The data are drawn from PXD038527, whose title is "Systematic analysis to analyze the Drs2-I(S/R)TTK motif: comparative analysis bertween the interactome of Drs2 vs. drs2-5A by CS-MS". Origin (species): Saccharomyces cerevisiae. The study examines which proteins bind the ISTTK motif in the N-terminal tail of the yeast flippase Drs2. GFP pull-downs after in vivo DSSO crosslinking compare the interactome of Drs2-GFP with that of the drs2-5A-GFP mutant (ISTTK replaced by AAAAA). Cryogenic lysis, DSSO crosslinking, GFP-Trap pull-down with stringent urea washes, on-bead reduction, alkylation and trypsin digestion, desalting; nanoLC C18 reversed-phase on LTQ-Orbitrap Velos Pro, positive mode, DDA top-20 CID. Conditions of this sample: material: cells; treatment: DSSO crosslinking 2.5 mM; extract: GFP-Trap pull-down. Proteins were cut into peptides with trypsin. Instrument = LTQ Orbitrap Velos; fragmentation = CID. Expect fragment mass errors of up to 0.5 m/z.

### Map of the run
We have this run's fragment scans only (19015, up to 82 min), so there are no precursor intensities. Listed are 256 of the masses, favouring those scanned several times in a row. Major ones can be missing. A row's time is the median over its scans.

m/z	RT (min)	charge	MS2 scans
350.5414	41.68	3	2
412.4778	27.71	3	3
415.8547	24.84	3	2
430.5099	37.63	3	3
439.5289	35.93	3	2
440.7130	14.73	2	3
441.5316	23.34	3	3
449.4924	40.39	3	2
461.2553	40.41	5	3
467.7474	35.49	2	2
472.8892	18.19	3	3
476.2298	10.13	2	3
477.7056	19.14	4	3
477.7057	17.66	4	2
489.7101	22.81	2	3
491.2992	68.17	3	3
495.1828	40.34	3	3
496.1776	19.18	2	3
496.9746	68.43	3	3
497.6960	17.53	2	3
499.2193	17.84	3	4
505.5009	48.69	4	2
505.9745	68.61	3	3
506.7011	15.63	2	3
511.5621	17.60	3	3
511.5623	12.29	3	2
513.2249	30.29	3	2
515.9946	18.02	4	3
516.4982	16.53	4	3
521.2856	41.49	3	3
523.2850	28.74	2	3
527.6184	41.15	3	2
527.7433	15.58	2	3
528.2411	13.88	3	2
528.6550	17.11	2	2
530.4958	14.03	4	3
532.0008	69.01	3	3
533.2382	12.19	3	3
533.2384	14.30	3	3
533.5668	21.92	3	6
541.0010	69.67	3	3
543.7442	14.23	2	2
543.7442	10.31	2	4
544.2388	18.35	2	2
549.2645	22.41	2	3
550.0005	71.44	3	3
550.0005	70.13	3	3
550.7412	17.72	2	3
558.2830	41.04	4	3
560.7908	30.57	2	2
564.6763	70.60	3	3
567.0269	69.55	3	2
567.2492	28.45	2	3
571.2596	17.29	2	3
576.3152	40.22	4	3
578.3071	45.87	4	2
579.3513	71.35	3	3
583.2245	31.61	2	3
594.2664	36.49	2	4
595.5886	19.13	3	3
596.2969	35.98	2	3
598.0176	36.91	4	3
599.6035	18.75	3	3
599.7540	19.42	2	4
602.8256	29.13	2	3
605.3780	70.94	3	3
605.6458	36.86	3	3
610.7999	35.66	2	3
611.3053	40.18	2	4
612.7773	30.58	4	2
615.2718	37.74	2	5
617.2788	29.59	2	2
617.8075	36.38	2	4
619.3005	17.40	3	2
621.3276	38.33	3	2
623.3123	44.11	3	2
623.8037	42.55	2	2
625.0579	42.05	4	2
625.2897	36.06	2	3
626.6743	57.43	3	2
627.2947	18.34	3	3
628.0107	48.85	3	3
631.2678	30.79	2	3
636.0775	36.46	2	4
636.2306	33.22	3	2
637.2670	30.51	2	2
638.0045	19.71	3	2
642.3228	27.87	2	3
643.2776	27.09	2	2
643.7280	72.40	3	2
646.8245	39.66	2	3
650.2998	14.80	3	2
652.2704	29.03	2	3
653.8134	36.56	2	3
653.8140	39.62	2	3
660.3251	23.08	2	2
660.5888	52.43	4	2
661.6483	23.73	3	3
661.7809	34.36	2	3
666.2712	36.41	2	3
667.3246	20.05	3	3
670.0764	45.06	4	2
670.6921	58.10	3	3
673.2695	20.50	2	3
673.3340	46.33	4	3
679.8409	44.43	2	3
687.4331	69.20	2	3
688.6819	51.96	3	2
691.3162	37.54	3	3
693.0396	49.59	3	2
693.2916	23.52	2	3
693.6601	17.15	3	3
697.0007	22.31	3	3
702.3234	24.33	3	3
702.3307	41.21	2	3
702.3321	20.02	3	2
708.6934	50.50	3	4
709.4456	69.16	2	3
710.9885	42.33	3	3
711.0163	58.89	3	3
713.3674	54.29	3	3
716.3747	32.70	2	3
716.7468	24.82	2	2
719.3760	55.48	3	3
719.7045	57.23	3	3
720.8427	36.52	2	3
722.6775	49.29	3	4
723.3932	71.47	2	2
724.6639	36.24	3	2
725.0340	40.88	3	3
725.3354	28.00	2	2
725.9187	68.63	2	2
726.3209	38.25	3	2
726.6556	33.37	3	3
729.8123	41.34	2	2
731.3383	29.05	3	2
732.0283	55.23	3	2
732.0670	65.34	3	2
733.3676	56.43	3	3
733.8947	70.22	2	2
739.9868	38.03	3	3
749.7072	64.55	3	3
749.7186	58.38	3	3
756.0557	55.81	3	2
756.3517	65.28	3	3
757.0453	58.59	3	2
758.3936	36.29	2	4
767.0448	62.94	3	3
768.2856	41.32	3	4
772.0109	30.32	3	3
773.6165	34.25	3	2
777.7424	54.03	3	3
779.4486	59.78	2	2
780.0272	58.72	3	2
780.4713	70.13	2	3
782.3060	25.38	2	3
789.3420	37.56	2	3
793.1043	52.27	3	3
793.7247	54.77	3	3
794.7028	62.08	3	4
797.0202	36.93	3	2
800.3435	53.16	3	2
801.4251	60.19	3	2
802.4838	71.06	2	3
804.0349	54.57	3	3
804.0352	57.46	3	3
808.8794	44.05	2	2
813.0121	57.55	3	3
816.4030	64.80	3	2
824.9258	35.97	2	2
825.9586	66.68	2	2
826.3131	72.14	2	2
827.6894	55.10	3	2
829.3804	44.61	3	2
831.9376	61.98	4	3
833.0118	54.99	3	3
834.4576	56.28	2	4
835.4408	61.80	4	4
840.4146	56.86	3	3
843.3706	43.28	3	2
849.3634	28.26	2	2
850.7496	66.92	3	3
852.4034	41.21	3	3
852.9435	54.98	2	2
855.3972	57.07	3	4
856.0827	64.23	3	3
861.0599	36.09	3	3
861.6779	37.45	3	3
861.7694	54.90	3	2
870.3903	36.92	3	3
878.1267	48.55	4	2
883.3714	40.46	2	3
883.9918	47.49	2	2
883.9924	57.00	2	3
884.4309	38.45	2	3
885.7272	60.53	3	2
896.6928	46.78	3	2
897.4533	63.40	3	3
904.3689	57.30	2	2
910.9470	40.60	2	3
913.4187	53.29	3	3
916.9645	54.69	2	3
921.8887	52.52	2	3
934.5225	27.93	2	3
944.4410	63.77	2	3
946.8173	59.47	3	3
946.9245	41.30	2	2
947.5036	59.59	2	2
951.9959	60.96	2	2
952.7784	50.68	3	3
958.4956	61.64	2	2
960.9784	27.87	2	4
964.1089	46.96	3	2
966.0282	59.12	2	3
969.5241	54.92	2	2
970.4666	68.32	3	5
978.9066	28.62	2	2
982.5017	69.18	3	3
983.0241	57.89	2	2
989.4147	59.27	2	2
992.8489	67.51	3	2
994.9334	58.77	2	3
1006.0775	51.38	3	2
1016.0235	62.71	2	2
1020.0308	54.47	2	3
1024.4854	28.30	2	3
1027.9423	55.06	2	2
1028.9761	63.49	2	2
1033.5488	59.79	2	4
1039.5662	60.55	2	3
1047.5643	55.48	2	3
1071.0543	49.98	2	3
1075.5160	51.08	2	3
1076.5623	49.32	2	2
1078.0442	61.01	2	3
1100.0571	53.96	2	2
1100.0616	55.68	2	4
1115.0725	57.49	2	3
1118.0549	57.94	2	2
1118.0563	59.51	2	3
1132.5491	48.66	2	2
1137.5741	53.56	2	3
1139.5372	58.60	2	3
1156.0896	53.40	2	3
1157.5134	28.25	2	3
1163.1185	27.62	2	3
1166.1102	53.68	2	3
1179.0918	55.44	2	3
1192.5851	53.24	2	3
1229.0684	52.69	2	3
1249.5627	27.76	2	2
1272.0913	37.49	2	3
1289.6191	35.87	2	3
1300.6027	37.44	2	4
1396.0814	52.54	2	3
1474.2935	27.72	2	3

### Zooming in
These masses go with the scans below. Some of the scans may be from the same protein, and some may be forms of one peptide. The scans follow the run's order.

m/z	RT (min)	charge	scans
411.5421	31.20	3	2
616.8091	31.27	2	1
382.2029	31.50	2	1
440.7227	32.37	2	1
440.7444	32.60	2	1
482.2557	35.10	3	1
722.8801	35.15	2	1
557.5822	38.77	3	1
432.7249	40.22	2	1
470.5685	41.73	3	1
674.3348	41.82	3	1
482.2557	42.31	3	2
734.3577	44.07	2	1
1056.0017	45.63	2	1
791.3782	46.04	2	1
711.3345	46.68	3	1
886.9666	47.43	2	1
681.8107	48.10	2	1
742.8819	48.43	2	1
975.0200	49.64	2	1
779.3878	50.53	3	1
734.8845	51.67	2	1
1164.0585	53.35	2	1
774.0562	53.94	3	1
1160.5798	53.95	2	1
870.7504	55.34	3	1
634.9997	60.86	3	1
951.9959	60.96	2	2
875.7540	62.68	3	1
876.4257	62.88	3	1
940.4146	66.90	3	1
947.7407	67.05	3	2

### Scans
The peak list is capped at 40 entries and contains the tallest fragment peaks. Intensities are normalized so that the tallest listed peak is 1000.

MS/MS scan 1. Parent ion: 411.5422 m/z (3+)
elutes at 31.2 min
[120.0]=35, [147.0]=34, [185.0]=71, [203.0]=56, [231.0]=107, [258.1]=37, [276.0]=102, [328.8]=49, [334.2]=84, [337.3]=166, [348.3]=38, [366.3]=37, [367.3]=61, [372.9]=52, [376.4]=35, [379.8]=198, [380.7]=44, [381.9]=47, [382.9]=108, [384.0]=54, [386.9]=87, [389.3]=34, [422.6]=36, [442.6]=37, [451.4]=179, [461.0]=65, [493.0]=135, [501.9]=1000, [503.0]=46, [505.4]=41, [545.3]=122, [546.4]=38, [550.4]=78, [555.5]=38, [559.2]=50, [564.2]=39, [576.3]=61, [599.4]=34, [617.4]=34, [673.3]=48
Top candidate: DDTERNLLEK 0.99
Protein: Phospholipid-transporting ATPase DRS2 (DRS2, P39524)
Peak identities: 147.0 y1+ | 203.0 a2+ | 231.0 b2+ | 276.0 y2+ | 366.3 b6++ | 386.9 y6++ | 389.3 y3+ | 422.6 b7++ | 451.4 y7++ | 461.0 b4+ | 493.0 y8-H2O++ or y8-NH3++ | 501.9 y8++ | 559.2 y9++

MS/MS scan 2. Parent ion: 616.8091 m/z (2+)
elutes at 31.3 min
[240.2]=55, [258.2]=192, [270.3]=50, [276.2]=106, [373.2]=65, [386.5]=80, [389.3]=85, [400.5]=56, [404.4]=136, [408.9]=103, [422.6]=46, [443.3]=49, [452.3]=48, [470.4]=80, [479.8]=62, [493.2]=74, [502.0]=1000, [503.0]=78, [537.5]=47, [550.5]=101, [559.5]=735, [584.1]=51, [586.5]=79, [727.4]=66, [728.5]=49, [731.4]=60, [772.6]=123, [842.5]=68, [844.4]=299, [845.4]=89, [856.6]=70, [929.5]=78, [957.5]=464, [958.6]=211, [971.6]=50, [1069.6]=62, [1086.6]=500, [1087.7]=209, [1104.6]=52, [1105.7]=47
The same neutral mass as scan 1, at another charge and at about the same time. The peaks in common include scan 1's y2+, y3+, y8++ and y9++.
Top candidate: DDTERNLLEK 0.99
Protein: Phospholipid-transporting ATPase DRS2 (DRS2, P39524)
Peak identities: 258.2 y2-H2O+ | 276.2 y2+ | 389.3 y3+ | 443.3 b4-H2O+ | 470.4 b8-H2O++ | 502.0 y8++ | 550.5 y9-H2O++ | 559.5 y9++ | 731.4 b6+ | 772.6 y6+ | 844.4 b7+ | 845.4 b7+ iso1 | 929.5 a8+ | 957.5 b8+ | 958.6 b8+ iso1 | 1069.6 b9-NH3+ | 1086.6 b9+ | 1087.7 b9+ iso1

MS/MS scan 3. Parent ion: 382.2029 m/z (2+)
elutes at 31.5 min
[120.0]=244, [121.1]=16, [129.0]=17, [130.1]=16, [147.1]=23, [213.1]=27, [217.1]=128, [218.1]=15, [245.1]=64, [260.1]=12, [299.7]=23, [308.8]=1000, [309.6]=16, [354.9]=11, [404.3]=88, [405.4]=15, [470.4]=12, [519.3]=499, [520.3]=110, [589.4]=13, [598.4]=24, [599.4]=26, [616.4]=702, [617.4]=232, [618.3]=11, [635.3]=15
Top candidate: FPDGSIK 0.99
Protein: Phospholipid-transporting ATPase DRS2 (DRS2, P39524) (or a close relative)
Peak identities: 147.1 y1+ | 217.1 a2+ | 245.1 b2+ | 299.7 y6-H2O++ | 308.8 y6++ | 404.3 y4+ | 405.4 y4+ iso1 | 519.3 y5+ | 520.3 y5+ iso1 | 598.4 y6-H2O+ | 616.4 y6+

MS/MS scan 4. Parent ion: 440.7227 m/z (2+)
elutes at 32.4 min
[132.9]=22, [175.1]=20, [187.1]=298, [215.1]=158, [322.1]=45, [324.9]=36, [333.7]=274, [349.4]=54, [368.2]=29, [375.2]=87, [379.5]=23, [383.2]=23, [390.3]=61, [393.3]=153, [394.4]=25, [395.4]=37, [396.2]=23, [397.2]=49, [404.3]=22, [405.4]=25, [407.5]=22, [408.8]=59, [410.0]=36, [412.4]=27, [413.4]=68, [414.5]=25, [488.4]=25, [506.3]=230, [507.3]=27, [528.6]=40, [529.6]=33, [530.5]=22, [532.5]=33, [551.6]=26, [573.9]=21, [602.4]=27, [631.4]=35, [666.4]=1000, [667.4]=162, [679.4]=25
Top candidate: TLC[Carbamidomethyl]LAM[Oxidation]R 0.99
Protein: Phospholipid-transporting ATPase DRS2 (DRS2, P39524)
Peak identities: 175.1 y1+ | 187.1 a2+ | 215.1 b2+ | 333.7 y5++ | 375.2 b3+ | 390.3 y6++ | 393.3 y3+ | 394.4 y3+ iso1 | 506.3 y4+ | 507.3 y4+ iso1 | 666.4 y5+ | 667.4 y5+ iso1

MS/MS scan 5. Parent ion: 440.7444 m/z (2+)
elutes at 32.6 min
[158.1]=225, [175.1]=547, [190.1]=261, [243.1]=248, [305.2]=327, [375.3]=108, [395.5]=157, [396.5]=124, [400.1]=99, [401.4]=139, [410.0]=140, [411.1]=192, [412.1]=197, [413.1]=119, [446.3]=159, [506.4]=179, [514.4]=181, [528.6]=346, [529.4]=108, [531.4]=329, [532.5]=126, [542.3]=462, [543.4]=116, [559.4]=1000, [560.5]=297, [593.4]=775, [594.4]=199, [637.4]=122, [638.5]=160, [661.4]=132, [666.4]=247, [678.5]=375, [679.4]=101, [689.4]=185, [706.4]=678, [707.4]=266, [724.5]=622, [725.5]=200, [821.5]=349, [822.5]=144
Top candidate: RMSAIFR 0.99
Protein: Phospholipid-transporting ATPase DRS2 (DRS2, P39524)
Peak identities: 175.1 y1+ | 305.2 y2-NH3+ | 375.3 b3+ | 446.3 b4+ | 506.4 y4+ | 559.4 b5+ | 560.5 b5+ iso1 | 593.4 y5+ | 594.4 y5+ iso1 | 689.4 b6-NH3+ | 706.4 b6+ | 724.5 y6+ | 725.5 y6+ iso1

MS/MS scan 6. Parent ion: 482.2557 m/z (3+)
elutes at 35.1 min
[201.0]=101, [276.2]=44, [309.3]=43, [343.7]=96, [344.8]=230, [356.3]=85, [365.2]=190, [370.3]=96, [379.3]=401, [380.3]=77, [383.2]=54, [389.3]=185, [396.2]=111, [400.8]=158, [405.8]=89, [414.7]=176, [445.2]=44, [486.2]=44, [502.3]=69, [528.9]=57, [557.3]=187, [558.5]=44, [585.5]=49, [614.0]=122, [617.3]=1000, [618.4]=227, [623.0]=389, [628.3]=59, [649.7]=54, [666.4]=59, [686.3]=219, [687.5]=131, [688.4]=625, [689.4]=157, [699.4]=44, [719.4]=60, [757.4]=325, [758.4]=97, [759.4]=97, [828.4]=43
Top candidate: AEKLDEAAN[Deamidated]LIEK 0.98
Protein: Phospholipid-transporting ATPase DRS2 (DRS2, P39524)
Peak identities: 201.0 b2+ | 276.2 y2+ | 309.3 y5++ | 343.7 b6++ | 344.8 y6++ | 370.3 b7-H2O++ | 379.3 b7++ | 389.3 y3+ | 405.8 b8-H2O++ | 414.7 b8++ | 528.9 b10++ | 557.3 b5+ | 558.5 b5+ iso1 | 585.5 b11++ | 614.0 y11-H2O++ | 617.3 y5+ | 618.4 y5+ iso1 | 623.0 y11++ | 649.7 b12++ | 686.3 b6+ | 688.4 y6+ | 689.4 y6+ iso1 | 757.4 b7+ | 758.4 b7+ iso1 | 828.4 b8+

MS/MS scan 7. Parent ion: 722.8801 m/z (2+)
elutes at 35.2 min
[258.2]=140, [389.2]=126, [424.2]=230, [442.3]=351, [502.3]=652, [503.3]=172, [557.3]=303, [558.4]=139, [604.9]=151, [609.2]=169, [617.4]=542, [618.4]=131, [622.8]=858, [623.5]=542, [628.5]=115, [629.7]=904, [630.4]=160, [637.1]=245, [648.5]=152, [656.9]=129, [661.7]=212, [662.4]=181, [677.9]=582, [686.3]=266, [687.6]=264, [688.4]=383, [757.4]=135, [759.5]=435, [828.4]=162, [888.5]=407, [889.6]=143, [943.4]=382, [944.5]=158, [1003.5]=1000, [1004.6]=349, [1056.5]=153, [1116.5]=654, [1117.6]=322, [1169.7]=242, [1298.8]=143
Same neutral mass as scan 6, at another charge and at about the same time. Shared peaks include that scan's b5+, b6+, b7+, b8+, y3+, y5+, y6+ and y11++.
Top candidate: AEKLDEAAN[Deamidated]LIEK 0.99
Protein: Phospholipid-transporting ATPase DRS2 (DRS2, P39524)
Peak identities: 258.2 y2-H2O+ | 389.2 y3+ | 424.2 b4-H2O+ | 442.3 b4+ | 502.3 y4+ | 503.3 y4+ iso1 | 557.3 b5+ | 558.4 b5+ iso1 | 617.4 y5+ | 618.4 y5+ iso1 | 622.8 y11++ | 686.3 b6+ | 688.4 y6+ | 757.4 b7+ | 759.5 y7+ | 828.4 b8+ | 888.5 y8+ | 889.6 y8+ iso1 | 943.4 b9+ | 944.5 b9+ iso1 | 1003.5 y9+ | 1004.6 y9+ iso1 | 1056.5 b10+ | 1116.5 y10+ | 1117.6 y10+ iso1 | 1169.7 b11+ | 1298.8 b12+

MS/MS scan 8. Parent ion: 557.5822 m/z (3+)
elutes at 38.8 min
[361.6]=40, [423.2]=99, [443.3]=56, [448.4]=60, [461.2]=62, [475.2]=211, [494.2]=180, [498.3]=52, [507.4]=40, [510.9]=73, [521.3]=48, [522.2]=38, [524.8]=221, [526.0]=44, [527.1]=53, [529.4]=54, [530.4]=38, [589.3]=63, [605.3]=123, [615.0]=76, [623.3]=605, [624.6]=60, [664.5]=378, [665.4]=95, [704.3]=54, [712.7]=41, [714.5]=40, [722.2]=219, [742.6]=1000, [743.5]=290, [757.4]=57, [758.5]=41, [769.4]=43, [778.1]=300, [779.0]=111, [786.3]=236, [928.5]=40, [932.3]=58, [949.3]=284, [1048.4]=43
Top candidate: LDDEANQYVEATM[Oxidation]R 0.99
Protein: Phospholipid-transporting ATPase DRS2 (DRS2, P39524)
Peak identities: 361.6 y6++ | 423.2 y3+ | 443.3 y7++ | 475.2 b8++ | 494.2 y4+ | 507.4 y8++ | 524.8 b9++ | 589.3 b10++ | 605.3 y5-H2O+ | 623.3 y5+ | 664.5 y11++ | 704.3 y6-H2O+ | 722.2 y6+ or y12++ | 786.3 b7+ | 932.3 b8-NH3+ | 949.3 b8+ | 1048.4 b9+

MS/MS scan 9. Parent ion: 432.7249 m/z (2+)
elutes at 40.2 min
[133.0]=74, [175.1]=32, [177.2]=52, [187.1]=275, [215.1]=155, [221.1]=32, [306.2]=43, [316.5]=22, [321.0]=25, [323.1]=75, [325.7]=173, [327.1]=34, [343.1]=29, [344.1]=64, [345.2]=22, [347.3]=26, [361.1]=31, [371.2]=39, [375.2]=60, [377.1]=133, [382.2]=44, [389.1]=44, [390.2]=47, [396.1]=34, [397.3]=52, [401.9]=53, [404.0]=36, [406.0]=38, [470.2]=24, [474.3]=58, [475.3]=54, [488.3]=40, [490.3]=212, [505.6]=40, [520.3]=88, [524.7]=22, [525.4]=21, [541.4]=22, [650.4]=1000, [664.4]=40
Compared with scan 4, the neutral mass is about 16.00 Da lighter. The peaks in common include that scan's b2+, b3+ and y1+. Moved by the same mass, divided by the ion's charge: that scan's y3+ to 377.1, y4+ to 490.3, y5+ to 650.4, y5++ to 325.7, y6++ to 382.2.
Top candidate: TLC[Carbamidomethyl]LAMR 0.99
Protein: Phospholipid-transporting ATPase DRS2 (DRS2, P39524)
Peak identities: 175.1 y1+ | 187.1 a2+ | 215.1 b2+ | 306.2 y2+ | 325.7 y5++ | 375.2 b3+ | 377.1 y3+ | 382.2 y6++ | 470.2 b4-H2O+ | 488.3 b4+ | 490.3 y4+ | 541.4 b5-H2O+ | 650.4 y5+

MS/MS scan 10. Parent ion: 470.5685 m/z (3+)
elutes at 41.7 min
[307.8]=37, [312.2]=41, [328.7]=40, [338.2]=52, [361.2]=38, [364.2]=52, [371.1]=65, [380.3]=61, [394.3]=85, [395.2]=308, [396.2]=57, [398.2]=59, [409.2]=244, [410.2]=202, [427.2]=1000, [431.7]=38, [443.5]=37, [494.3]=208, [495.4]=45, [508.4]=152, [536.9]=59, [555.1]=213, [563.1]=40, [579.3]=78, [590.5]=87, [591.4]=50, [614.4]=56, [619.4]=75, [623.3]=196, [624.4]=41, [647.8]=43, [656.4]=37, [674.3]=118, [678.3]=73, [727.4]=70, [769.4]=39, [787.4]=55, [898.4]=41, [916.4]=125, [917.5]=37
Top candidate: TATVEDGIEVGYR 0.99
Protein: Phospholipid-transporting ATPase DRS2 (DRS2, P39524)
Peak identities: 312.2 y5++ | 328.7 b7-H2O++ | 338.2 y2+ | 394.3 b8++ | 395.2 y3+ | 396.2 y3+ iso1 | 494.3 y4+ | 495.4 y4+ iso1 | 508.4 b10++ | 536.9 b11++ | 619.4 y11++ | 623.3 y5+ | 624.4 y5+ iso1 | 674.3 b7+ | 769.4 b8-H2O+ | 787.4 b8+ | 898.4 b9-H2O+ | 916.4 b9+ | 917.5 b9+ iso1

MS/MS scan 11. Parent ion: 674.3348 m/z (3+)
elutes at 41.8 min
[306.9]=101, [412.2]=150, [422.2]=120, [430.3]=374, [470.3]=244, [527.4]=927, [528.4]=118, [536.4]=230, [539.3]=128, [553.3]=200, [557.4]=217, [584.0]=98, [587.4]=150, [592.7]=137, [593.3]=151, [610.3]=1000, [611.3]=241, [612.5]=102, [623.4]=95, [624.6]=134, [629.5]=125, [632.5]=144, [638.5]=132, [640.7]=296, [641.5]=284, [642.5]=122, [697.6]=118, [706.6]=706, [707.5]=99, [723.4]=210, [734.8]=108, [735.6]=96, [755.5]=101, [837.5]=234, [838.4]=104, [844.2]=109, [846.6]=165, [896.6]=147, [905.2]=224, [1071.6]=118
Top candidate: VLTGDRQETAINIGMSC[Carbamidomethyl]R 0.99
Protein: Phospholipid-transporting ATPase DRS2 (DRS2, P39524)
Peak identities: 422.2 y3+ | 527.4 b10-H2O++ | 536.4 b10++ | 553.3 y4+ | 584.0 b11-H2O++ | 593.3 y5-NH3+ or b11++ | 610.3 y5+ | 611.3 y5+ iso1 | 697.6 b13-H2O++ | 706.6 b13++ | 723.4 y6+ | 734.8 b14++ | 837.5 y7+ | 838.4 y7+ iso1 | 844.2 b16++ | 905.2 y16++ | 1071.6 b10+

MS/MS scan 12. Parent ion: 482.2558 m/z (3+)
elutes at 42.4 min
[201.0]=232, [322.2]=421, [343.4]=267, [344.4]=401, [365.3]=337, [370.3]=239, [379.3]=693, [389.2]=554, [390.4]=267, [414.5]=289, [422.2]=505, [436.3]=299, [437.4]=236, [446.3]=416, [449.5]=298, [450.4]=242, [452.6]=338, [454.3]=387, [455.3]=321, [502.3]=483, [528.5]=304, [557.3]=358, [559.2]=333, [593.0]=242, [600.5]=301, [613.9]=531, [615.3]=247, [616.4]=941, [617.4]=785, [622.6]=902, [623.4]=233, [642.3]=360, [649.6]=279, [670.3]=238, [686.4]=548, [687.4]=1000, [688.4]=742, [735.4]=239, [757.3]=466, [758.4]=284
Same neutral mass as scan 7, in a different charge state, but 7 min later. Recurring here: that scan's b5+, b6+, b7+, y3+, y4+ and y5+.
Top candidate: AEKLDEAAN[Deamidated]LIEK 0.98
Protein: Phospholipid-transporting ATPase DRS2 (DRS2, P39524)
Peak identities: 201.0 b2+ | 370.3 b7-H2O++ | 379.3 b7++ | 389.2 y3+ | 502.3 y4+ | 557.3 b5+ | 559.2 y10++ | 617.4 y5+ | 686.4 b6+ | 687.4 y12++ | 757.3 b7+ | 758.4 b7+ iso1

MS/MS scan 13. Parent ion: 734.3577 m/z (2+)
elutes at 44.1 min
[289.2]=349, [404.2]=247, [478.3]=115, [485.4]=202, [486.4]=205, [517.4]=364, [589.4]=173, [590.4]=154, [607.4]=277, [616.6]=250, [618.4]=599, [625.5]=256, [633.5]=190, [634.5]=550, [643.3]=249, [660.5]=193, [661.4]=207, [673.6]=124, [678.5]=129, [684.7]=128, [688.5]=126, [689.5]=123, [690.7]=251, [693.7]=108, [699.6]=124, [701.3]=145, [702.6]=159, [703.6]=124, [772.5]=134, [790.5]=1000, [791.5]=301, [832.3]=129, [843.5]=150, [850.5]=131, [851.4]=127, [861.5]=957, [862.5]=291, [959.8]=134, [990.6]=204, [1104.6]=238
Top candidate: SIYNEAATTLDNR 0.99
Protein: Phospholipid-transporting ATPase DRS2 (DRS2, P39524)
Peak identities: 289.2 y2+ | 404.2 y3+ | 478.3 b4+ | 517.4 y4+ | 589.4 b5-H2O+ | 607.4 b5+ | 618.4 y5+ | 634.5 y11++ | 661.4 b6-NH3+ | 678.5 b6+ | 772.5 y7-H2O+ | 790.5 y7+ | 791.5 y7+ iso1 | 850.5 b8+ | 861.5 y8+ | 862.5 y8+ iso1 | 990.6 y9+ | 1104.6 y10+

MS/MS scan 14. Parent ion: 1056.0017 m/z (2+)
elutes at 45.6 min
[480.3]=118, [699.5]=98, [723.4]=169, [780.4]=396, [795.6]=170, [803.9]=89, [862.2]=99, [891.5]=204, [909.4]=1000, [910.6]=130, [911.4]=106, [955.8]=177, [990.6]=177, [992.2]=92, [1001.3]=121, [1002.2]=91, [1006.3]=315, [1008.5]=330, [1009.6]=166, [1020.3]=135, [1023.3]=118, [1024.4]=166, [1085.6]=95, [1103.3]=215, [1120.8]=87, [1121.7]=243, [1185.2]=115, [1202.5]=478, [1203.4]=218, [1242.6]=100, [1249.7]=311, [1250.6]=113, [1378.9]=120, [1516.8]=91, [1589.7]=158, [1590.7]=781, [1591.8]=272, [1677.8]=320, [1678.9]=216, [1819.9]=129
Top candidate: YQAASPDEGALVQ[Deamidated]GGADLGYK 0.99
Protein: Phospholipid-transporting ATPase DRS2 (DRS2, P39524)
Peak identities: 480.3 y4+ | 723.4 y7+ | 780.4 y8+ | 862.2 b8+ | 891.5 y9-H2O+ or a9+ | 909.4 y9+ | 990.6 y10-H2O+ or b10+ | 1008.5 y10+ | 1009.6 y10+ iso1 | 1103.3 b11+ | 1121.7 y11+ | 1202.5 b12+ | 1203.4 b12+ iso1 | 1249.7 y13+ | 1250.6 y13+ iso1 | 1516.8 b16+ | 1590.7 y16+ | 1591.8 y16+ iso1 | 1677.8 y17+ | 1678.9 y17+ iso1 | 1819.9 y19+

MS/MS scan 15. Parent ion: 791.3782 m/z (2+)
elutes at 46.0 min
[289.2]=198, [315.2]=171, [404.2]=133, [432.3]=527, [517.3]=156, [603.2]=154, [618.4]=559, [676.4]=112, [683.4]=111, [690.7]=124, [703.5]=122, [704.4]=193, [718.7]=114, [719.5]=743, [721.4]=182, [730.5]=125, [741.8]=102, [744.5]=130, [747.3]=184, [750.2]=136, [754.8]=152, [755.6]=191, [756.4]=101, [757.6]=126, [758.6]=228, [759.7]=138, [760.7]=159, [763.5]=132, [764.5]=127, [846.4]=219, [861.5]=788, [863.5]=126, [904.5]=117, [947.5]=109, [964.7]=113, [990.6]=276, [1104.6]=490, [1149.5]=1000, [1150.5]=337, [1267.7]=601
Relative to scan 13, this peptide measures about 114.04 Da heavier. Recurring here: scan 13's y2+, y3+, y4+, y5+, y8+, y9+ and y10+. Shifted by that mass: scan 13's b5+ to 721.4 (b6+ here).
Top candidate: NSIYNEAATTLDNR 0.99
Protein: Phospholipid-transporting ATPase DRS2 (DRS2, P39524)
Peak identities: 289.2 y2+ | 315.2 b3+ | 404.2 y3+ | 517.3 y4+ | 618.4 y5+ | 703.5 b6-H2O+ | 704.4 b6-NH3+ | 719.5 y6+ | 721.4 b6+ | 846.4 b8-NH3+ | 861.5 y8+ | 863.5 b8+ | 947.5 b9-NH3+ | 990.6 y9+ | 1104.6 y10+ | 1267.7 y11+

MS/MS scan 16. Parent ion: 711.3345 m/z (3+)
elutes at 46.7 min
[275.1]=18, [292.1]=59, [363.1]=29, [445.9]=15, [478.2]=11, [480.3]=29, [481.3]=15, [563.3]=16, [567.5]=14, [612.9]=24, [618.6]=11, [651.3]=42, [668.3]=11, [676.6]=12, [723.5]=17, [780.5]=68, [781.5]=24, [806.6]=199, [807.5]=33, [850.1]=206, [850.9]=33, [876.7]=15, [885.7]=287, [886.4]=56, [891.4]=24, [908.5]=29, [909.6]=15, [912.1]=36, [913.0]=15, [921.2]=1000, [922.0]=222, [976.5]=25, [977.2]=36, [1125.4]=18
Top candidate: YQAASPDEGALVQGGADLGYK, carrying a sodium ion in place of a proton (+21.982 Da) at an undetermined site 0.90
Protein: Phospholipid-transporting ATPase DRS2 (DRS2, P39524)
Peak identities: 292.1 b2+ | 363.1 b3+ | 480.3 y4+ | 612.9 b12++ | 780.5 y8+ | 781.5 y8+ iso1 | 806.6 y16++ | 850.1 y17++ | 885.7 y18++ | 891.4 y9-NH3+ | 908.5 y9+ | 909.6 y9+ iso1 | 921.2 y19++

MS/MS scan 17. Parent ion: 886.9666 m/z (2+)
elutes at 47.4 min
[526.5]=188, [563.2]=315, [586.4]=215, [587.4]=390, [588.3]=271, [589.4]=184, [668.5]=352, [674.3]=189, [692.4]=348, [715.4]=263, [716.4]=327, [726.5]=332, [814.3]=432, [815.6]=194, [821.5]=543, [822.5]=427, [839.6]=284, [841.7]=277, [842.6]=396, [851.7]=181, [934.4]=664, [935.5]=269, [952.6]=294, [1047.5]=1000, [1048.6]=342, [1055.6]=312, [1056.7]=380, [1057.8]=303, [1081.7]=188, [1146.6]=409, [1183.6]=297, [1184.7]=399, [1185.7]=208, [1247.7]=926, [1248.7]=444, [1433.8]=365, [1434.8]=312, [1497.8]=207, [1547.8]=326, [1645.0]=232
Top candidate: KPNSVTVLLEETGEEK 0.99
Protein: Phospholipid-transporting ATPase DRS2 (DRS2, P39524)
Peak identities: 526.5 b5+ | 563.2 y5+ | 674.3 y6-H2O+ or y12++ | 692.4 y6+ | 726.5 b7+ | 821.5 y7+ | 839.6 b8+ | 934.4 y8+ | 935.5 y8+ iso1 | 952.6 b9+ | 1047.5 y9+ | 1048.6 y9+ iso1 | 1081.7 b10+ | 1146.6 y10+ | 1247.7 y11+ | 1248.7 y11+ iso1 | 1433.8 y13+ | 1434.8 y13+ iso1 | 1497.8 b14+ | 1547.8 y14+ | 1645.0 y15+

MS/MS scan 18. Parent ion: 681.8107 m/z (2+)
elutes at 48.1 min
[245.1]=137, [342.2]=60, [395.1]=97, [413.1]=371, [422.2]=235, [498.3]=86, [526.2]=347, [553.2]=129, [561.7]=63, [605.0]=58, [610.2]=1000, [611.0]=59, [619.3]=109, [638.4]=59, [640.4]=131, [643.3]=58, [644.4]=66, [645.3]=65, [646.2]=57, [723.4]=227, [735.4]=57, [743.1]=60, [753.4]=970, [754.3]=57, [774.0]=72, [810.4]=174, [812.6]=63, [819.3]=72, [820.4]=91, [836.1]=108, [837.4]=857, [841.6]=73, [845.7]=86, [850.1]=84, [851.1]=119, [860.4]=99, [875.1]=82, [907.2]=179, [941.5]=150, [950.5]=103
Against scan 11, this peptide measures about 658.38 Da lighter. The peaks in common include scan 11's y3+, y4+, y5+, y6+ and y7+. Moved by the same mass: that scan's b10+ to 413.1 (b4+ here).
Top candidate: [Gln->pyro-Glu]-QETAINIGMSC[Carbamidomethyl]R 0.99
Protein: Phospholipid-transporting ATPase DRS2 (DRS2, P39524)
Peak identities: 342.2 b3+ | 395.1 b4-H2O+ | 413.1 b4+ | 422.2 y3+ | 498.3 a5+ | 526.2 b5+ | 553.2 y4+ | 561.7 y10++ | 610.2 y5+ | 640.4 b6+ | 723.4 y6+ | 735.4 b7-H2O+ | 753.4 b7+ | 754.3 b7+ iso1 | 810.4 b8+ | 819.3 y7-H2O+ | 820.4 y7-NH3+ | 837.4 y7+ | 941.5 b9+ | 950.5 y8+

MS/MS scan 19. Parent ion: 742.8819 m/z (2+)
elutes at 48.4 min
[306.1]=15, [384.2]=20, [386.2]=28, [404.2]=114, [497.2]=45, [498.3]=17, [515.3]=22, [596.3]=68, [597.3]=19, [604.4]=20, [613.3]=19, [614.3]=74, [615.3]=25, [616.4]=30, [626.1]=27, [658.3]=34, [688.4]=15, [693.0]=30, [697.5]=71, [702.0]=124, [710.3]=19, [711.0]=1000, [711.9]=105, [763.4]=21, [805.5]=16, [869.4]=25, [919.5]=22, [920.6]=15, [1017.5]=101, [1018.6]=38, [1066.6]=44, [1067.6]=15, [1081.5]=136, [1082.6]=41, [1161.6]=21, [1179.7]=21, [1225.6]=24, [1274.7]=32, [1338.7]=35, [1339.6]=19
Top candidate: M[Oxidation]SAIFRFPDGSIK 0.99
Protein: Phospholipid-transporting ATPase DRS2 (DRS2, P39524)
Peak identities: 386.2 y4-H2O+ | 404.2 y4+ | 616.4 y6+ | 626.1 y11++ | 763.4 y7+ | 869.4 b7+ | 919.5 y8+ | 920.6 y8+ iso1 | 1066.6 y9+ | 1067.6 y9+ iso1 | 1081.5 b9+ | 1082.6 b9+ iso1 | 1161.6 y10-H2O+ | 1179.7 y10+ | 1225.6 b11+ | 1338.7 b12+ | 1339.6 b12+ iso1

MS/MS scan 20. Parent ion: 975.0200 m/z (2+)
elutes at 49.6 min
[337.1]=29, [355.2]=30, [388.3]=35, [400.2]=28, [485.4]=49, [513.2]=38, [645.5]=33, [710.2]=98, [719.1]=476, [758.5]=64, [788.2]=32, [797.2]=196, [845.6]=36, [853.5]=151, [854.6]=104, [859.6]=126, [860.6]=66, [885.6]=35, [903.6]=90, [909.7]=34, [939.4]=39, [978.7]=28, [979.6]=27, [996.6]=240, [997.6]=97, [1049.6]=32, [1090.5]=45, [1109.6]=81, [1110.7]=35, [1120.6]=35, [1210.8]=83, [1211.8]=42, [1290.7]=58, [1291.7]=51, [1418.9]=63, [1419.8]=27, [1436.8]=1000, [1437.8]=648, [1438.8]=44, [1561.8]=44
Top candidate: LQDGVPETIHTLQEAGIK 0.99
Protein: Phospholipid-transporting ATPase DRS2 (DRS2, P39524)
Peak identities: 388.3 y4+ | 485.4 a5+ | 513.2 b5+ | 645.5 y6+ | 710.2 y13-H2O++ | 719.1 y13++ | 758.5 y7+ | 797.2 y15++ | 859.6 y8+ | 860.6 y8+ iso1 | 978.7 y9-H2O+ | 996.6 y9+ | 997.6 y9+ iso1 | 1090.5 b10+ | 1109.6 y10+ | 1110.7 y10+ iso1 | 1210.8 y11+ | 1211.8 y11+ iso1 | 1436.8 y13+ | 1437.8 y13+ iso1 | 1561.8 b14+

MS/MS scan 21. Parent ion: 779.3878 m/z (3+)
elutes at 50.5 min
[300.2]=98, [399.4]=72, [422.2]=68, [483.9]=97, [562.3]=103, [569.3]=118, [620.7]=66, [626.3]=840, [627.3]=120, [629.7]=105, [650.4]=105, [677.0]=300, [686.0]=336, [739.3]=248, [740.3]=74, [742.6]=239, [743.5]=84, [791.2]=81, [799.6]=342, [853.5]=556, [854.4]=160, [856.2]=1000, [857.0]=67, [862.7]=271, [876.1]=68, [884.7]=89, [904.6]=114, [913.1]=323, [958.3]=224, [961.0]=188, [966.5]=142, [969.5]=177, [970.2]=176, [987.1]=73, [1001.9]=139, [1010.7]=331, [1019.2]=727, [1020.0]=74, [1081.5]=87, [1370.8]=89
Top candidate: IWVLTGDRQETAINIGM[Oxidation]SC[Carbamidomethyl]R 0.99
Protein: Phospholipid-transporting ATPase DRS2 (DRS2, P39524)
Peak identities: 300.2 b2+ | 399.4 b3+ | 422.2 y3+ | 483.9 y8++ | 569.3 y4+ | 626.3 y5+ | 627.3 y5+ iso1 | 650.4 b11++ | 677.0 b12-H2O++ | 686.0 b12++ | 739.3 y6+ | 740.3 y6+ iso1 | 742.6 b13++ | 799.6 b14++ | 853.5 y7+ | 854.4 y7+ iso1 | 856.2 b15++ | 862.7 y15++ | 884.7 b16++ | 913.1 y16++ | 958.3 b17++ | 966.5 y8+ | 969.5 y17++ | 1001.9 b18++ | 1019.2 y18++ | 1081.5 b19++ | 1370.8 b12+

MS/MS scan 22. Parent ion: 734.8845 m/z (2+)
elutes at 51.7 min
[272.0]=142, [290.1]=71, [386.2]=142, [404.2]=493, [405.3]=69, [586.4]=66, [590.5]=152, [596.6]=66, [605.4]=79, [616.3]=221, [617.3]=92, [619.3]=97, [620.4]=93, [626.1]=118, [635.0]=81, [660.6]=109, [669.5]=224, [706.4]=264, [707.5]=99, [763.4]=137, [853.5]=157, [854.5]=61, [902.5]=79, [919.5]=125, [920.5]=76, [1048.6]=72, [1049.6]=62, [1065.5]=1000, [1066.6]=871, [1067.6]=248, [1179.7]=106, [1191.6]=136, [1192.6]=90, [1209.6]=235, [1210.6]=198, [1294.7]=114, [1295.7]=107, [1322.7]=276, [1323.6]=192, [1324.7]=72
Relative to scan 19, the neutral mass is about 15.99 Da lighter. Recurring here: scan 19's y4+, y6+, y7+, y8+, y9+, y10+ and y11++. Shifted by that mass: scan 19's b7+ to 853.5, b9+ to 1065.5, b11+ to 1209.6, b12+ to 1322.7.
Top candidate: MSAIFRFPDGSIK 0.99
Protein: Phospholipid-transporting ATPase DRS2 (DRS2, P39524)
Peak identities: 272.0 b3-H2O+ | 290.1 b3+ | 386.2 y4-H2O+ or b4-NH3+ | 404.2 y4+ | 405.3 y4+ iso1 | 590.5 y10++ | 605.4 b11++ | 616.3 y6+ | 617.3 y6+ iso1 | 626.1 y11++ | 660.6 y12-H2O++ | 669.5 y12++ | 706.4 b6+ | 707.5 b6+ iso1 | 763.4 y7+ | 853.5 b7+ | 854.5 b7+ iso1 | 902.5 y8-NH3+ | 919.5 y8+ | 920.5 y8+ iso1 | 1065.5 b9+ | 1066.6 y9+ | 1067.6 y9+ iso1 | 1179.7 y10+ | 1191.6 b11-H2O+ | 1209.6 b11+ | 1210.6 b11+ iso1 | 1322.7 b12+ | 1323.6 b12+ iso1

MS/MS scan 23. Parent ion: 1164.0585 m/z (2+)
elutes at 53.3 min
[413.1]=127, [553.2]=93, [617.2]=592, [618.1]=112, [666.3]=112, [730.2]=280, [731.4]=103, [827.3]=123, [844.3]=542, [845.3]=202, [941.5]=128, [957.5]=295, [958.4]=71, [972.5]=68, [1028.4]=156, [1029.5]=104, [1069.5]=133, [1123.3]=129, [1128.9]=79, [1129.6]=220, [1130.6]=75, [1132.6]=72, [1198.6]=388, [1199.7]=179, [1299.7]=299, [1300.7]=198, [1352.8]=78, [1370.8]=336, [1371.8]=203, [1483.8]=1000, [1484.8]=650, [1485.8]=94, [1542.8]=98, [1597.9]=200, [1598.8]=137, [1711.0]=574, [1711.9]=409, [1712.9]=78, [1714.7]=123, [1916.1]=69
Against scan 21, the neutral mass is about 9.04 Da lighter. The peaks in common include scan 21's b12+. Shifted by that mass: scan 21's y3+ to 413.1, y5+ to 617.2, y6+ to 730.2, y7+ to 844.3, y8+ to 957.5.
Top candidate: IWVLTGDRQETAINIGM[Oxidation]SC[Trioxidation]R 0.85
Protein: Phospholipid-transporting ATPase DRS2 (DRS2, P39524)
Peak identities: 413.1 y3+ | 617.2 y5+ | 618.1 y5+ iso1 | 730.2 y6+ | 731.4 y6+ iso1 | 827.3 y7-NH3+ | 844.3 y7+ | 845.3 y7+ iso1 | 941.5 b8+ | 957.5 y8+ | 958.4 y8+ iso1 | 1028.4 y9+ | 1029.5 y9+ iso1 | 1069.5 b9+ | 1129.6 y10+ | 1130.6 y10+ iso1 | 1198.6 b10+ | 1199.7 b10+ iso1 | 1299.7 b11+ | 1300.7 b11+ iso1 | 1352.8 b12-H2O+ | 1370.8 b12+ | 1371.8 b12+ iso1 | 1483.8 b13+ | 1484.8 b13+ iso1 | 1542.8 y13+ | 1597.9 b14+ | 1598.8 b14+ iso1 | 1711.0 b15+ | 1711.9 b15+ iso1 | 1714.7 y15+

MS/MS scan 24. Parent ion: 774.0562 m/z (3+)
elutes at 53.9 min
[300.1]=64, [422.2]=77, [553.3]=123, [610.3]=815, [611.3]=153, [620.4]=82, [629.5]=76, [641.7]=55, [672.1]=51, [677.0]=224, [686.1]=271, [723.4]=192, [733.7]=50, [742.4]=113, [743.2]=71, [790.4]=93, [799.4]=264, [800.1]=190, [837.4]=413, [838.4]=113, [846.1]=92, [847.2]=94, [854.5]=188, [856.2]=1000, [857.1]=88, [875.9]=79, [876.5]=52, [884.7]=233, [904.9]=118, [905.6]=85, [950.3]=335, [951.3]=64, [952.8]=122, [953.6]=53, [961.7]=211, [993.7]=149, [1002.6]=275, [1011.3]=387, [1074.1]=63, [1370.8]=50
Relative to scan 21, this peptide measures about 15.99 Da lighter. Recurring here: that scan's b2+, b12+, b12++, b13++, b14++, b15++, b16++ and y3+. Moved by the same mass, divided by the ion's charge: scan 21's b17++ to 950.3, b18++ to 993.7, y4+ to 553.3, y5+ to 610.3, y6+ to 723.4.
Top candidate: IWVLTGDRQETAINIGMSC[Carbamidomethyl]R 0.99
Protein: Phospholipid-transporting ATPase DRS2 (DRS2, P39524)
Peak identities: 300.1 b2+ | 422.2 y3+ | 553.3 y4+ | 610.3 y5+ | 611.3 y5+ iso1 | 677.0 b12-H2O++ | 686.1 b12++ | 723.4 y6+ | 742.4 b13++ | 790.4 b14-H2O++ | 799.4 b14++ | 837.4 y7+ | 838.4 y7+ iso1 | 847.2 b15-H2O++ | 854.5 y15++ | 856.2 b15++ | 884.7 b16++ | 904.9 y16++ | 950.3 b17++ | 961.7 y17++ | 993.7 b18++ | 1011.3 y18++ | 1370.8 b12+

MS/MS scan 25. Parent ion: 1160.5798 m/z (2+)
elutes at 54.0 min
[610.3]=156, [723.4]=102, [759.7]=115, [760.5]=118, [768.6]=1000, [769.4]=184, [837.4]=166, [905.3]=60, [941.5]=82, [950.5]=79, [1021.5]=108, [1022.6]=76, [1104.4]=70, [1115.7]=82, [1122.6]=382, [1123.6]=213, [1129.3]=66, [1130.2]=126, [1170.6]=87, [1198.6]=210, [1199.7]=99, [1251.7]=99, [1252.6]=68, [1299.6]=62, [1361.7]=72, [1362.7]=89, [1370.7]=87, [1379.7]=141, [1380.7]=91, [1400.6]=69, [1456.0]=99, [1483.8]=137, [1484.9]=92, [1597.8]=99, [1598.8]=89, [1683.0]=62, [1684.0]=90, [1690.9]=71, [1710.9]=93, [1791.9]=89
The same neutral mass as scan 24, in a different charge state and at about the same time. Recurring here: that scan's b12+, y5+, y6+, y7+ and y16++.
Top candidate: IWVLTGDRQETAINIGMSC[Carbamidomethyl]R 0.99
Protein: Phospholipid-transporting ATPase DRS2 (DRS2, P39524)
Peak identities: 610.3 y5+ | 723.4 y6+ | 768.6 y13++ | 837.4 y7+ | 905.3 y16++ | 941.5 b8+ | 950.5 y8+ | 1021.5 y9+ | 1022.6 y9+ iso1 | 1122.6 y10+ | 1123.6 y10+ iso1 | 1170.6 a10+ | 1198.6 b10+ | 1199.7 b10+ iso1 | 1251.7 y11+ | 1252.6 y11+ iso1 | 1299.6 b11+ | 1361.7 y12-H2O+ | 1362.7 y12-NH3+ | 1370.7 b12+ | 1379.7 y12+ | 1380.7 y12+ iso1 | 1483.8 b13+ | 1484.9 b13+ iso1 | 1597.8 b14+ | 1598.8 b14+ iso1 | 1683.0 a15+ | 1690.9 y15-NH3+ | 1710.9 b15+ | 1791.9 y16-NH3+

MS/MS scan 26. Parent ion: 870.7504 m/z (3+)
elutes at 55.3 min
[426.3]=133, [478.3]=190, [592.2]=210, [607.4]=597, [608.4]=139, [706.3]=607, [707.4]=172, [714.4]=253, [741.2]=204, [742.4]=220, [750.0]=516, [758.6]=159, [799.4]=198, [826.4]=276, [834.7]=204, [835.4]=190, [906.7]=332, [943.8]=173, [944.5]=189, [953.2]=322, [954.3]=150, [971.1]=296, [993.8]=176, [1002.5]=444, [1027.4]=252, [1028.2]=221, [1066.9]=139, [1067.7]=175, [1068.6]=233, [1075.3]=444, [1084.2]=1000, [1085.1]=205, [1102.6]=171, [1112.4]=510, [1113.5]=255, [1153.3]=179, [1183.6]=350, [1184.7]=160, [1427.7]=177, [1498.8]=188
Top candidate: GADTVILERLDDEAN[Deamidated]QYVEATMR 0.70 / GADTVILERLDDEANQ[Deamidated]YVEATMR 0.25
The peaks do not settle the modification site.
Protein: Phospholipid-transporting ATPase DRS2 (DRS2, P39524)
Peak identities (top candidate): 478.3 y4+ | 592.2 b11++ or y10++ | 607.4 y5+ | 608.4 y5+ iso1 | 706.3 y6+ | 707.4 y6+ iso1 | 714.4 y12++ or b13++ | 750.0 b14++ | 799.4 b8+ | 906.7 y15++ | 943.8 b17-H2O++ | 953.2 b17++ | 971.1 y16++ | 1002.5 b18++ | 1027.4 y17++ | 1066.9 b19++ | 1068.6 b10+ | 1084.2 y18++ | 1102.6 b20++ | 1112.4 y9+ | 1113.5 y9+ iso1 | 1153.3 b21++ | 1183.6 y10+ or b11+ | 1427.7 b13+ | 1498.8 b14+

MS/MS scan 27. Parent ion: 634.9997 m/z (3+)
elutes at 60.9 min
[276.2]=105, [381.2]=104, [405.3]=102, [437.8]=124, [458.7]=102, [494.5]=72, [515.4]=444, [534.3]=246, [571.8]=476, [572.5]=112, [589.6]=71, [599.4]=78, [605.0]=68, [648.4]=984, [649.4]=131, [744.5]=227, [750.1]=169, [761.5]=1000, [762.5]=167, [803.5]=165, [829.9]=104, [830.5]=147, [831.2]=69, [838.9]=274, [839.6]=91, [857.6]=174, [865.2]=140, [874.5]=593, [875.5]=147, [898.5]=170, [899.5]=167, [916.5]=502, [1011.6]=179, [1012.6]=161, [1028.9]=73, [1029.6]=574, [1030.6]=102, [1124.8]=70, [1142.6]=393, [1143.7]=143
Top candidate: LLSEDMNLLIINEETR 0.99
Protein: Phospholipid-transporting ATPase DRS2 (DRS2, P39524)
Peak identities: 276.2 y2+ | 381.2 y6++ | 405.3 y3+ | 437.8 y7++ | 458.7 b8++ | 494.5 y8++ | 515.4 b9++ | 534.3 y4+ | 571.8 b10++ | 648.4 y5+ | 649.4 y5+ iso1 | 744.5 y6-NH3+ | 750.1 b13++ | 761.5 y6+ | 762.5 y6+ iso1 | 803.5 b7+ | 838.9 y14++ | 857.6 y7-NH3+ | 865.2 b15++ | 874.5 y7+ | 875.5 y7+ iso1 | 898.5 b8-H2O+ | 916.5 b8+ | 1011.6 b9-H2O+ | 1029.6 b9+ | 1030.6 b9+ iso1 | 1124.8 b10-H2O+ | 1142.6 b10+ | 1143.7 b10+ iso1

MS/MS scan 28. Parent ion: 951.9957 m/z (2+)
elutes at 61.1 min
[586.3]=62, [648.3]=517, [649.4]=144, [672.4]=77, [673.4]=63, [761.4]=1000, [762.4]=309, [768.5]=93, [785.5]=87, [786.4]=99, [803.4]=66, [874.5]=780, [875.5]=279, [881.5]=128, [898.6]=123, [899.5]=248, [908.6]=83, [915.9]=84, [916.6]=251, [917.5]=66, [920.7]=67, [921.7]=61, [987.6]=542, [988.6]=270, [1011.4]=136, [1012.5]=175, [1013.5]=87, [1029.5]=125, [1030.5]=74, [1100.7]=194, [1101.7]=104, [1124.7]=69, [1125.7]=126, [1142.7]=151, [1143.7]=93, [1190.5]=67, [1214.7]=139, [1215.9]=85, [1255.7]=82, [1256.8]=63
The same neutral mass as scan 27, at another charge and at about the same time. Shared peaks include scan 27's b7+, b8+, b9+, b10+, y5+, y6+ and y7+.
Top candidate: LLSEDMNLLIINEETR 0.90
Protein: Phospholipid-transporting ATPase DRS2 (DRS2, P39524)
Peak identities: 648.3 y5+ | 649.4 y5+ iso1 | 672.4 b6-NH3+ | 761.4 y6+ | 762.4 y6+ iso1 | 785.5 b7-H2O+ | 786.4 b7-NH3+ | 803.4 b7+ | 874.5 y7+ | 875.5 y7+ iso1 | 898.6 b8-H2O+ | 899.5 b8-NH3+ | 916.6 b8+ | 917.5 b8+ iso1 | 987.6 y8+ | 988.6 y8+ iso1 | 1012.5 b9-NH3+ | 1013.5 b9-NH3+ iso1 | 1029.5 b9+ | 1030.5 b9+ iso1 | 1100.7 y9+ | 1101.7 y9+ iso1 | 1124.7 b10-H2O+ | 1125.7 b10-NH3+ | 1142.7 b10+ | 1143.7 b10+ iso1 | 1214.7 y10+ | 1215.9 y10+ iso1 | 1255.7 b11+ | 1256.8 b11+ iso1

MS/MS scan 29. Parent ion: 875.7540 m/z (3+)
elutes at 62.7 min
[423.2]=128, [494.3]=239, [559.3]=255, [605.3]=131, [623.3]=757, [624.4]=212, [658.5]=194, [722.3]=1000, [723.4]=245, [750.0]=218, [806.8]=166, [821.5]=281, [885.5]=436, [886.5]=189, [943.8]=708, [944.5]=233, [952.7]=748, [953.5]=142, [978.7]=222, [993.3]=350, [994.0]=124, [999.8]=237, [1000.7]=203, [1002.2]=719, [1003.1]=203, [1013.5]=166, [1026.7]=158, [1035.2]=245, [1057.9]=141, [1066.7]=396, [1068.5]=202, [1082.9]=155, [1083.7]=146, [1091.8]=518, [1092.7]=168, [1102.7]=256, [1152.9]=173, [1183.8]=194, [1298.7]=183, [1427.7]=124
Relative to scan 8, the neutral mass is about 954.52 Da heavier. Shared peaks include that scan's y3+, y4+ and y5+. Moved by the same mass, divided by the ion's charge: that scan's b8++ to 952.7 (b17++ here), b9++ to 1002.2 (b18++ here), b10++ to 1066.7 (b19++ here).
Top candidate: GADTVILERLDDEANQYVEATM[Oxidation]R 0.99
Protein: Phospholipid-transporting ATPase DRS2 (DRS2, P39524)
Peak identities: 423.2 y3+ | 494.3 y4+ | 605.3 y5-H2O+ | 623.3 y5+ | 624.4 y5+ iso1 | 722.3 y6+ | 723.4 y6+ iso1 | 750.0 b14++ | 806.8 b15++ | 885.5 y7+ | 886.5 y7+ iso1 | 943.8 b17-H2O++ | 952.7 b17++ | 978.7 y16++ | 993.3 b18-H2O++ | 1002.2 b18++ | 1013.5 y8+ | 1035.2 y17++ | 1057.9 b19-H2O++ or b19-NH3++ | 1066.7 b19++ | 1068.5 b10+ | 1091.8 y18++ | 1152.9 b21++ | 1183.8 b11+ | 1298.7 b12+ | 1427.7 b13+

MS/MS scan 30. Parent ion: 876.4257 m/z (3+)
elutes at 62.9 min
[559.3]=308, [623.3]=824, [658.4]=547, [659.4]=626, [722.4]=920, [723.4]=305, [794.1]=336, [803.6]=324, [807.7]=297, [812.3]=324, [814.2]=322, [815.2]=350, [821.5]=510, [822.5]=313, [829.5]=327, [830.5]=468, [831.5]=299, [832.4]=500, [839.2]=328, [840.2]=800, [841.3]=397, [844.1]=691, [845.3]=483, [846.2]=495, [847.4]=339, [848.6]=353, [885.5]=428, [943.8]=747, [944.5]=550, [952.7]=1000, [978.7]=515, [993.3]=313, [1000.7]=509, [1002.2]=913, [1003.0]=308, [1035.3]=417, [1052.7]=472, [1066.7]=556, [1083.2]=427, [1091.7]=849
Top candidate: GADTVILERLDDEANQYVEATM[Oxidation]R at M+2 0.65
Protein: Phospholipid-transporting ATPase DRS2 (DRS2, P39524), if the peptide is right
Peak identities: 623.3 y5+ | 722.4 y6+ | 723.4 y6+ iso1 | 885.5 y7+ | 952.7 b17++ | 978.7 y16++ | 1002.2 b18++ | 1035.3 y17++ | 1066.7 b19++ | 1091.7 y18++

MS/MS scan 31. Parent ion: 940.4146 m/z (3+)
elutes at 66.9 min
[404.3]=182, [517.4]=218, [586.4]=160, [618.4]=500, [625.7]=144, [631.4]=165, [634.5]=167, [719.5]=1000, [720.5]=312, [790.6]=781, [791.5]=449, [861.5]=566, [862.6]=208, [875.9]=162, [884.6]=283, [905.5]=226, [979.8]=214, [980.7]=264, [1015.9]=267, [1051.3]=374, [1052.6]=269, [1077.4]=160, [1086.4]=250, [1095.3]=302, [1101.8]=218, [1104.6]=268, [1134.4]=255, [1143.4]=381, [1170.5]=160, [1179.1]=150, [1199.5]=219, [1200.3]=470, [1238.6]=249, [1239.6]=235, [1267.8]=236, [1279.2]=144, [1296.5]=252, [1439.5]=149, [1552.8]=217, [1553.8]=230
Relative to scan 15, the neutral mass is about 1237.48 Da heavier. Recurring here: scan 15's y3+, y4+, y5+, y6+, y8+, y10+ and y11+. Moved by the same mass: that scan's b3+ to 1552.8 (b13+ here).
Top candidate: DISEGEYEEWNSIYNEAATTLDNR 0.99
Protein: Phospholipid-transporting ATPase DRS2 (DRS2, P39524)
Peak identities: 404.3 y3+ | 517.4 y4+ | 618.4 y5+ | 631.4 b6+ | 634.5 y11++ | 719.5 y6+ | 790.6 y7+ | 861.5 y8+ | 862.6 y8+ iso1 | 884.6 y15++ | 905.5 b8-H2O+ | 979.8 b16++ | 1015.9 b17++ | 1051.3 b18++ | 1052.6 b9+ | 1095.3 y18++ | 1101.8 b19++ | 1104.6 y10+ | 1143.4 b20-H2O++ | 1238.6 b10+ | 1239.6 b10+ iso1 | 1267.8 y11+ | 1296.5 y22++ | 1552.8 b13+ | 1553.8 b13+ iso1

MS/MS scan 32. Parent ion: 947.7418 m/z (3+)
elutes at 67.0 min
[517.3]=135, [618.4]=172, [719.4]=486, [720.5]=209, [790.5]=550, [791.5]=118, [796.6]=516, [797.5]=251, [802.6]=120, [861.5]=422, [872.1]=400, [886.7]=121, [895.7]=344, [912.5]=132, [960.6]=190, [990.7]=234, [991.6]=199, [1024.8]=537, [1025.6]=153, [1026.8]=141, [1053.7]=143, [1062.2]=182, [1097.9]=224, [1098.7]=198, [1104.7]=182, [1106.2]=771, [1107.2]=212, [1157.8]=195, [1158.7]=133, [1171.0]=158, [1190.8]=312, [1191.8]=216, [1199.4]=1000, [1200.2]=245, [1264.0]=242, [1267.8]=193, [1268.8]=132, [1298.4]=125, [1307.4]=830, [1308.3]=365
Top candidate: unknown

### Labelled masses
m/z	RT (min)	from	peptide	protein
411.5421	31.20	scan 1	DDTERNLLEK	DRS2
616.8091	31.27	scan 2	DDTERNLLEK	DRS2
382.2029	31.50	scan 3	FPDGSIK	DRS2 (or a close relative)
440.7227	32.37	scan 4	TLC[Carbamidomethyl]LAM[Oxidation]R	DRS2
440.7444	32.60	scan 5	RMSAIFR	DRS2
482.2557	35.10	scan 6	AEKLDEAAN[Deamidated]LIEK	DRS2
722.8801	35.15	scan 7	AEKLDEAAN[Deamidated]LIEK	DRS2
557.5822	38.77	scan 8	LDDEANQYVEATM[Oxidation]R	DRS2
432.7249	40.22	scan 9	TLC[Carbamidomethyl]LAMR	DRS2
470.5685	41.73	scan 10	TATVEDGIEVGYR	DRS2
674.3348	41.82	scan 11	VLTGDRQETAINIGMSC[Carbamidomethyl]R	DRS2
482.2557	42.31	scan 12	AEKLDEAAN[Deamidated]LIEK	DRS2
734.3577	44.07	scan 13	SIYNEAATTLDNR	DRS2
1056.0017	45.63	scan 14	YQAASPDEGALVQ[Deamidated]GGADLGYK	DRS2
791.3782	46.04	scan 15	NSIYNEAATTLDNR	DRS2
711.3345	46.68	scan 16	YQAASPDEGALVQGGADLGYK + a sodium ion in place of a proton (+21.982 Da) (site open)	DRS2
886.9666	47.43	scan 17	KPNSVTVLLEETGEEK	DRS2
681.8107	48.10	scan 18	[Gln->pyro-Glu]-QETAINIGMSC[Carbamidomethyl]R	DRS2
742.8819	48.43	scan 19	M[Oxidation]SAIFRFPDGSIK	DRS2
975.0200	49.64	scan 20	LQDGVPETIHTLQEAGIK	DRS2
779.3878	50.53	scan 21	IWVLTGDRQETAINIGM[Oxidation]SC[Carbamidomethyl]R	DRS2
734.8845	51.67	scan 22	MSAIFRFPDGSIK	DRS2
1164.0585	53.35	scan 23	IWVLTGDRQETAINIGM[Oxidation]SC[Trioxidation]R	DRS2
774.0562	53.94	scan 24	IWVLTGDRQETAINIGMSC[Carbamidomethyl]R	DRS2
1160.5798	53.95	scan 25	IWVLTGDRQETAINIGMSC[Carbamidomethyl]R	DRS2
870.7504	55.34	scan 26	GADTVILERLDDEAN[Deamidated]QYVEATMR (site uncertain)	DRS2
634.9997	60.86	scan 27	LLSEDMNLLIINEETR	DRS2
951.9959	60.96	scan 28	LLSEDMNLLIINEETR	DRS2
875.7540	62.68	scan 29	GADTVILERLDDEANQYVEATM[Oxidation]R	DRS2
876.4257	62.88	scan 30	GADTVILERLDDEANQYVEATM[Oxidation]R at M+2 (uncertain)	DRS2, if the peptide is right
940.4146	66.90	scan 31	DISEGEYEEWNSIYNEAATTLDNR	DRS2
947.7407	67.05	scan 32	no label	-

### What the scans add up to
- Scans 1, 2, 3, 4, 5, 6, 7, 8, 9, 10, 11, 12, 13, 14, 15, 16, 17, 18, 19, 20, 21, 22, 23, 24, 25, 26, 27, 28, 29 and 31: 19 peptides of Phospholipid-transporting ATPase DRS2 (DRS2, P39524). These scans cover residues 591-603, 648-668, 673-688, 704-717, 722-744, 756-799 and 813-876 of its 1355 residues. 1 of the peptides could also come from a close relative. Scan 30 may belong here too.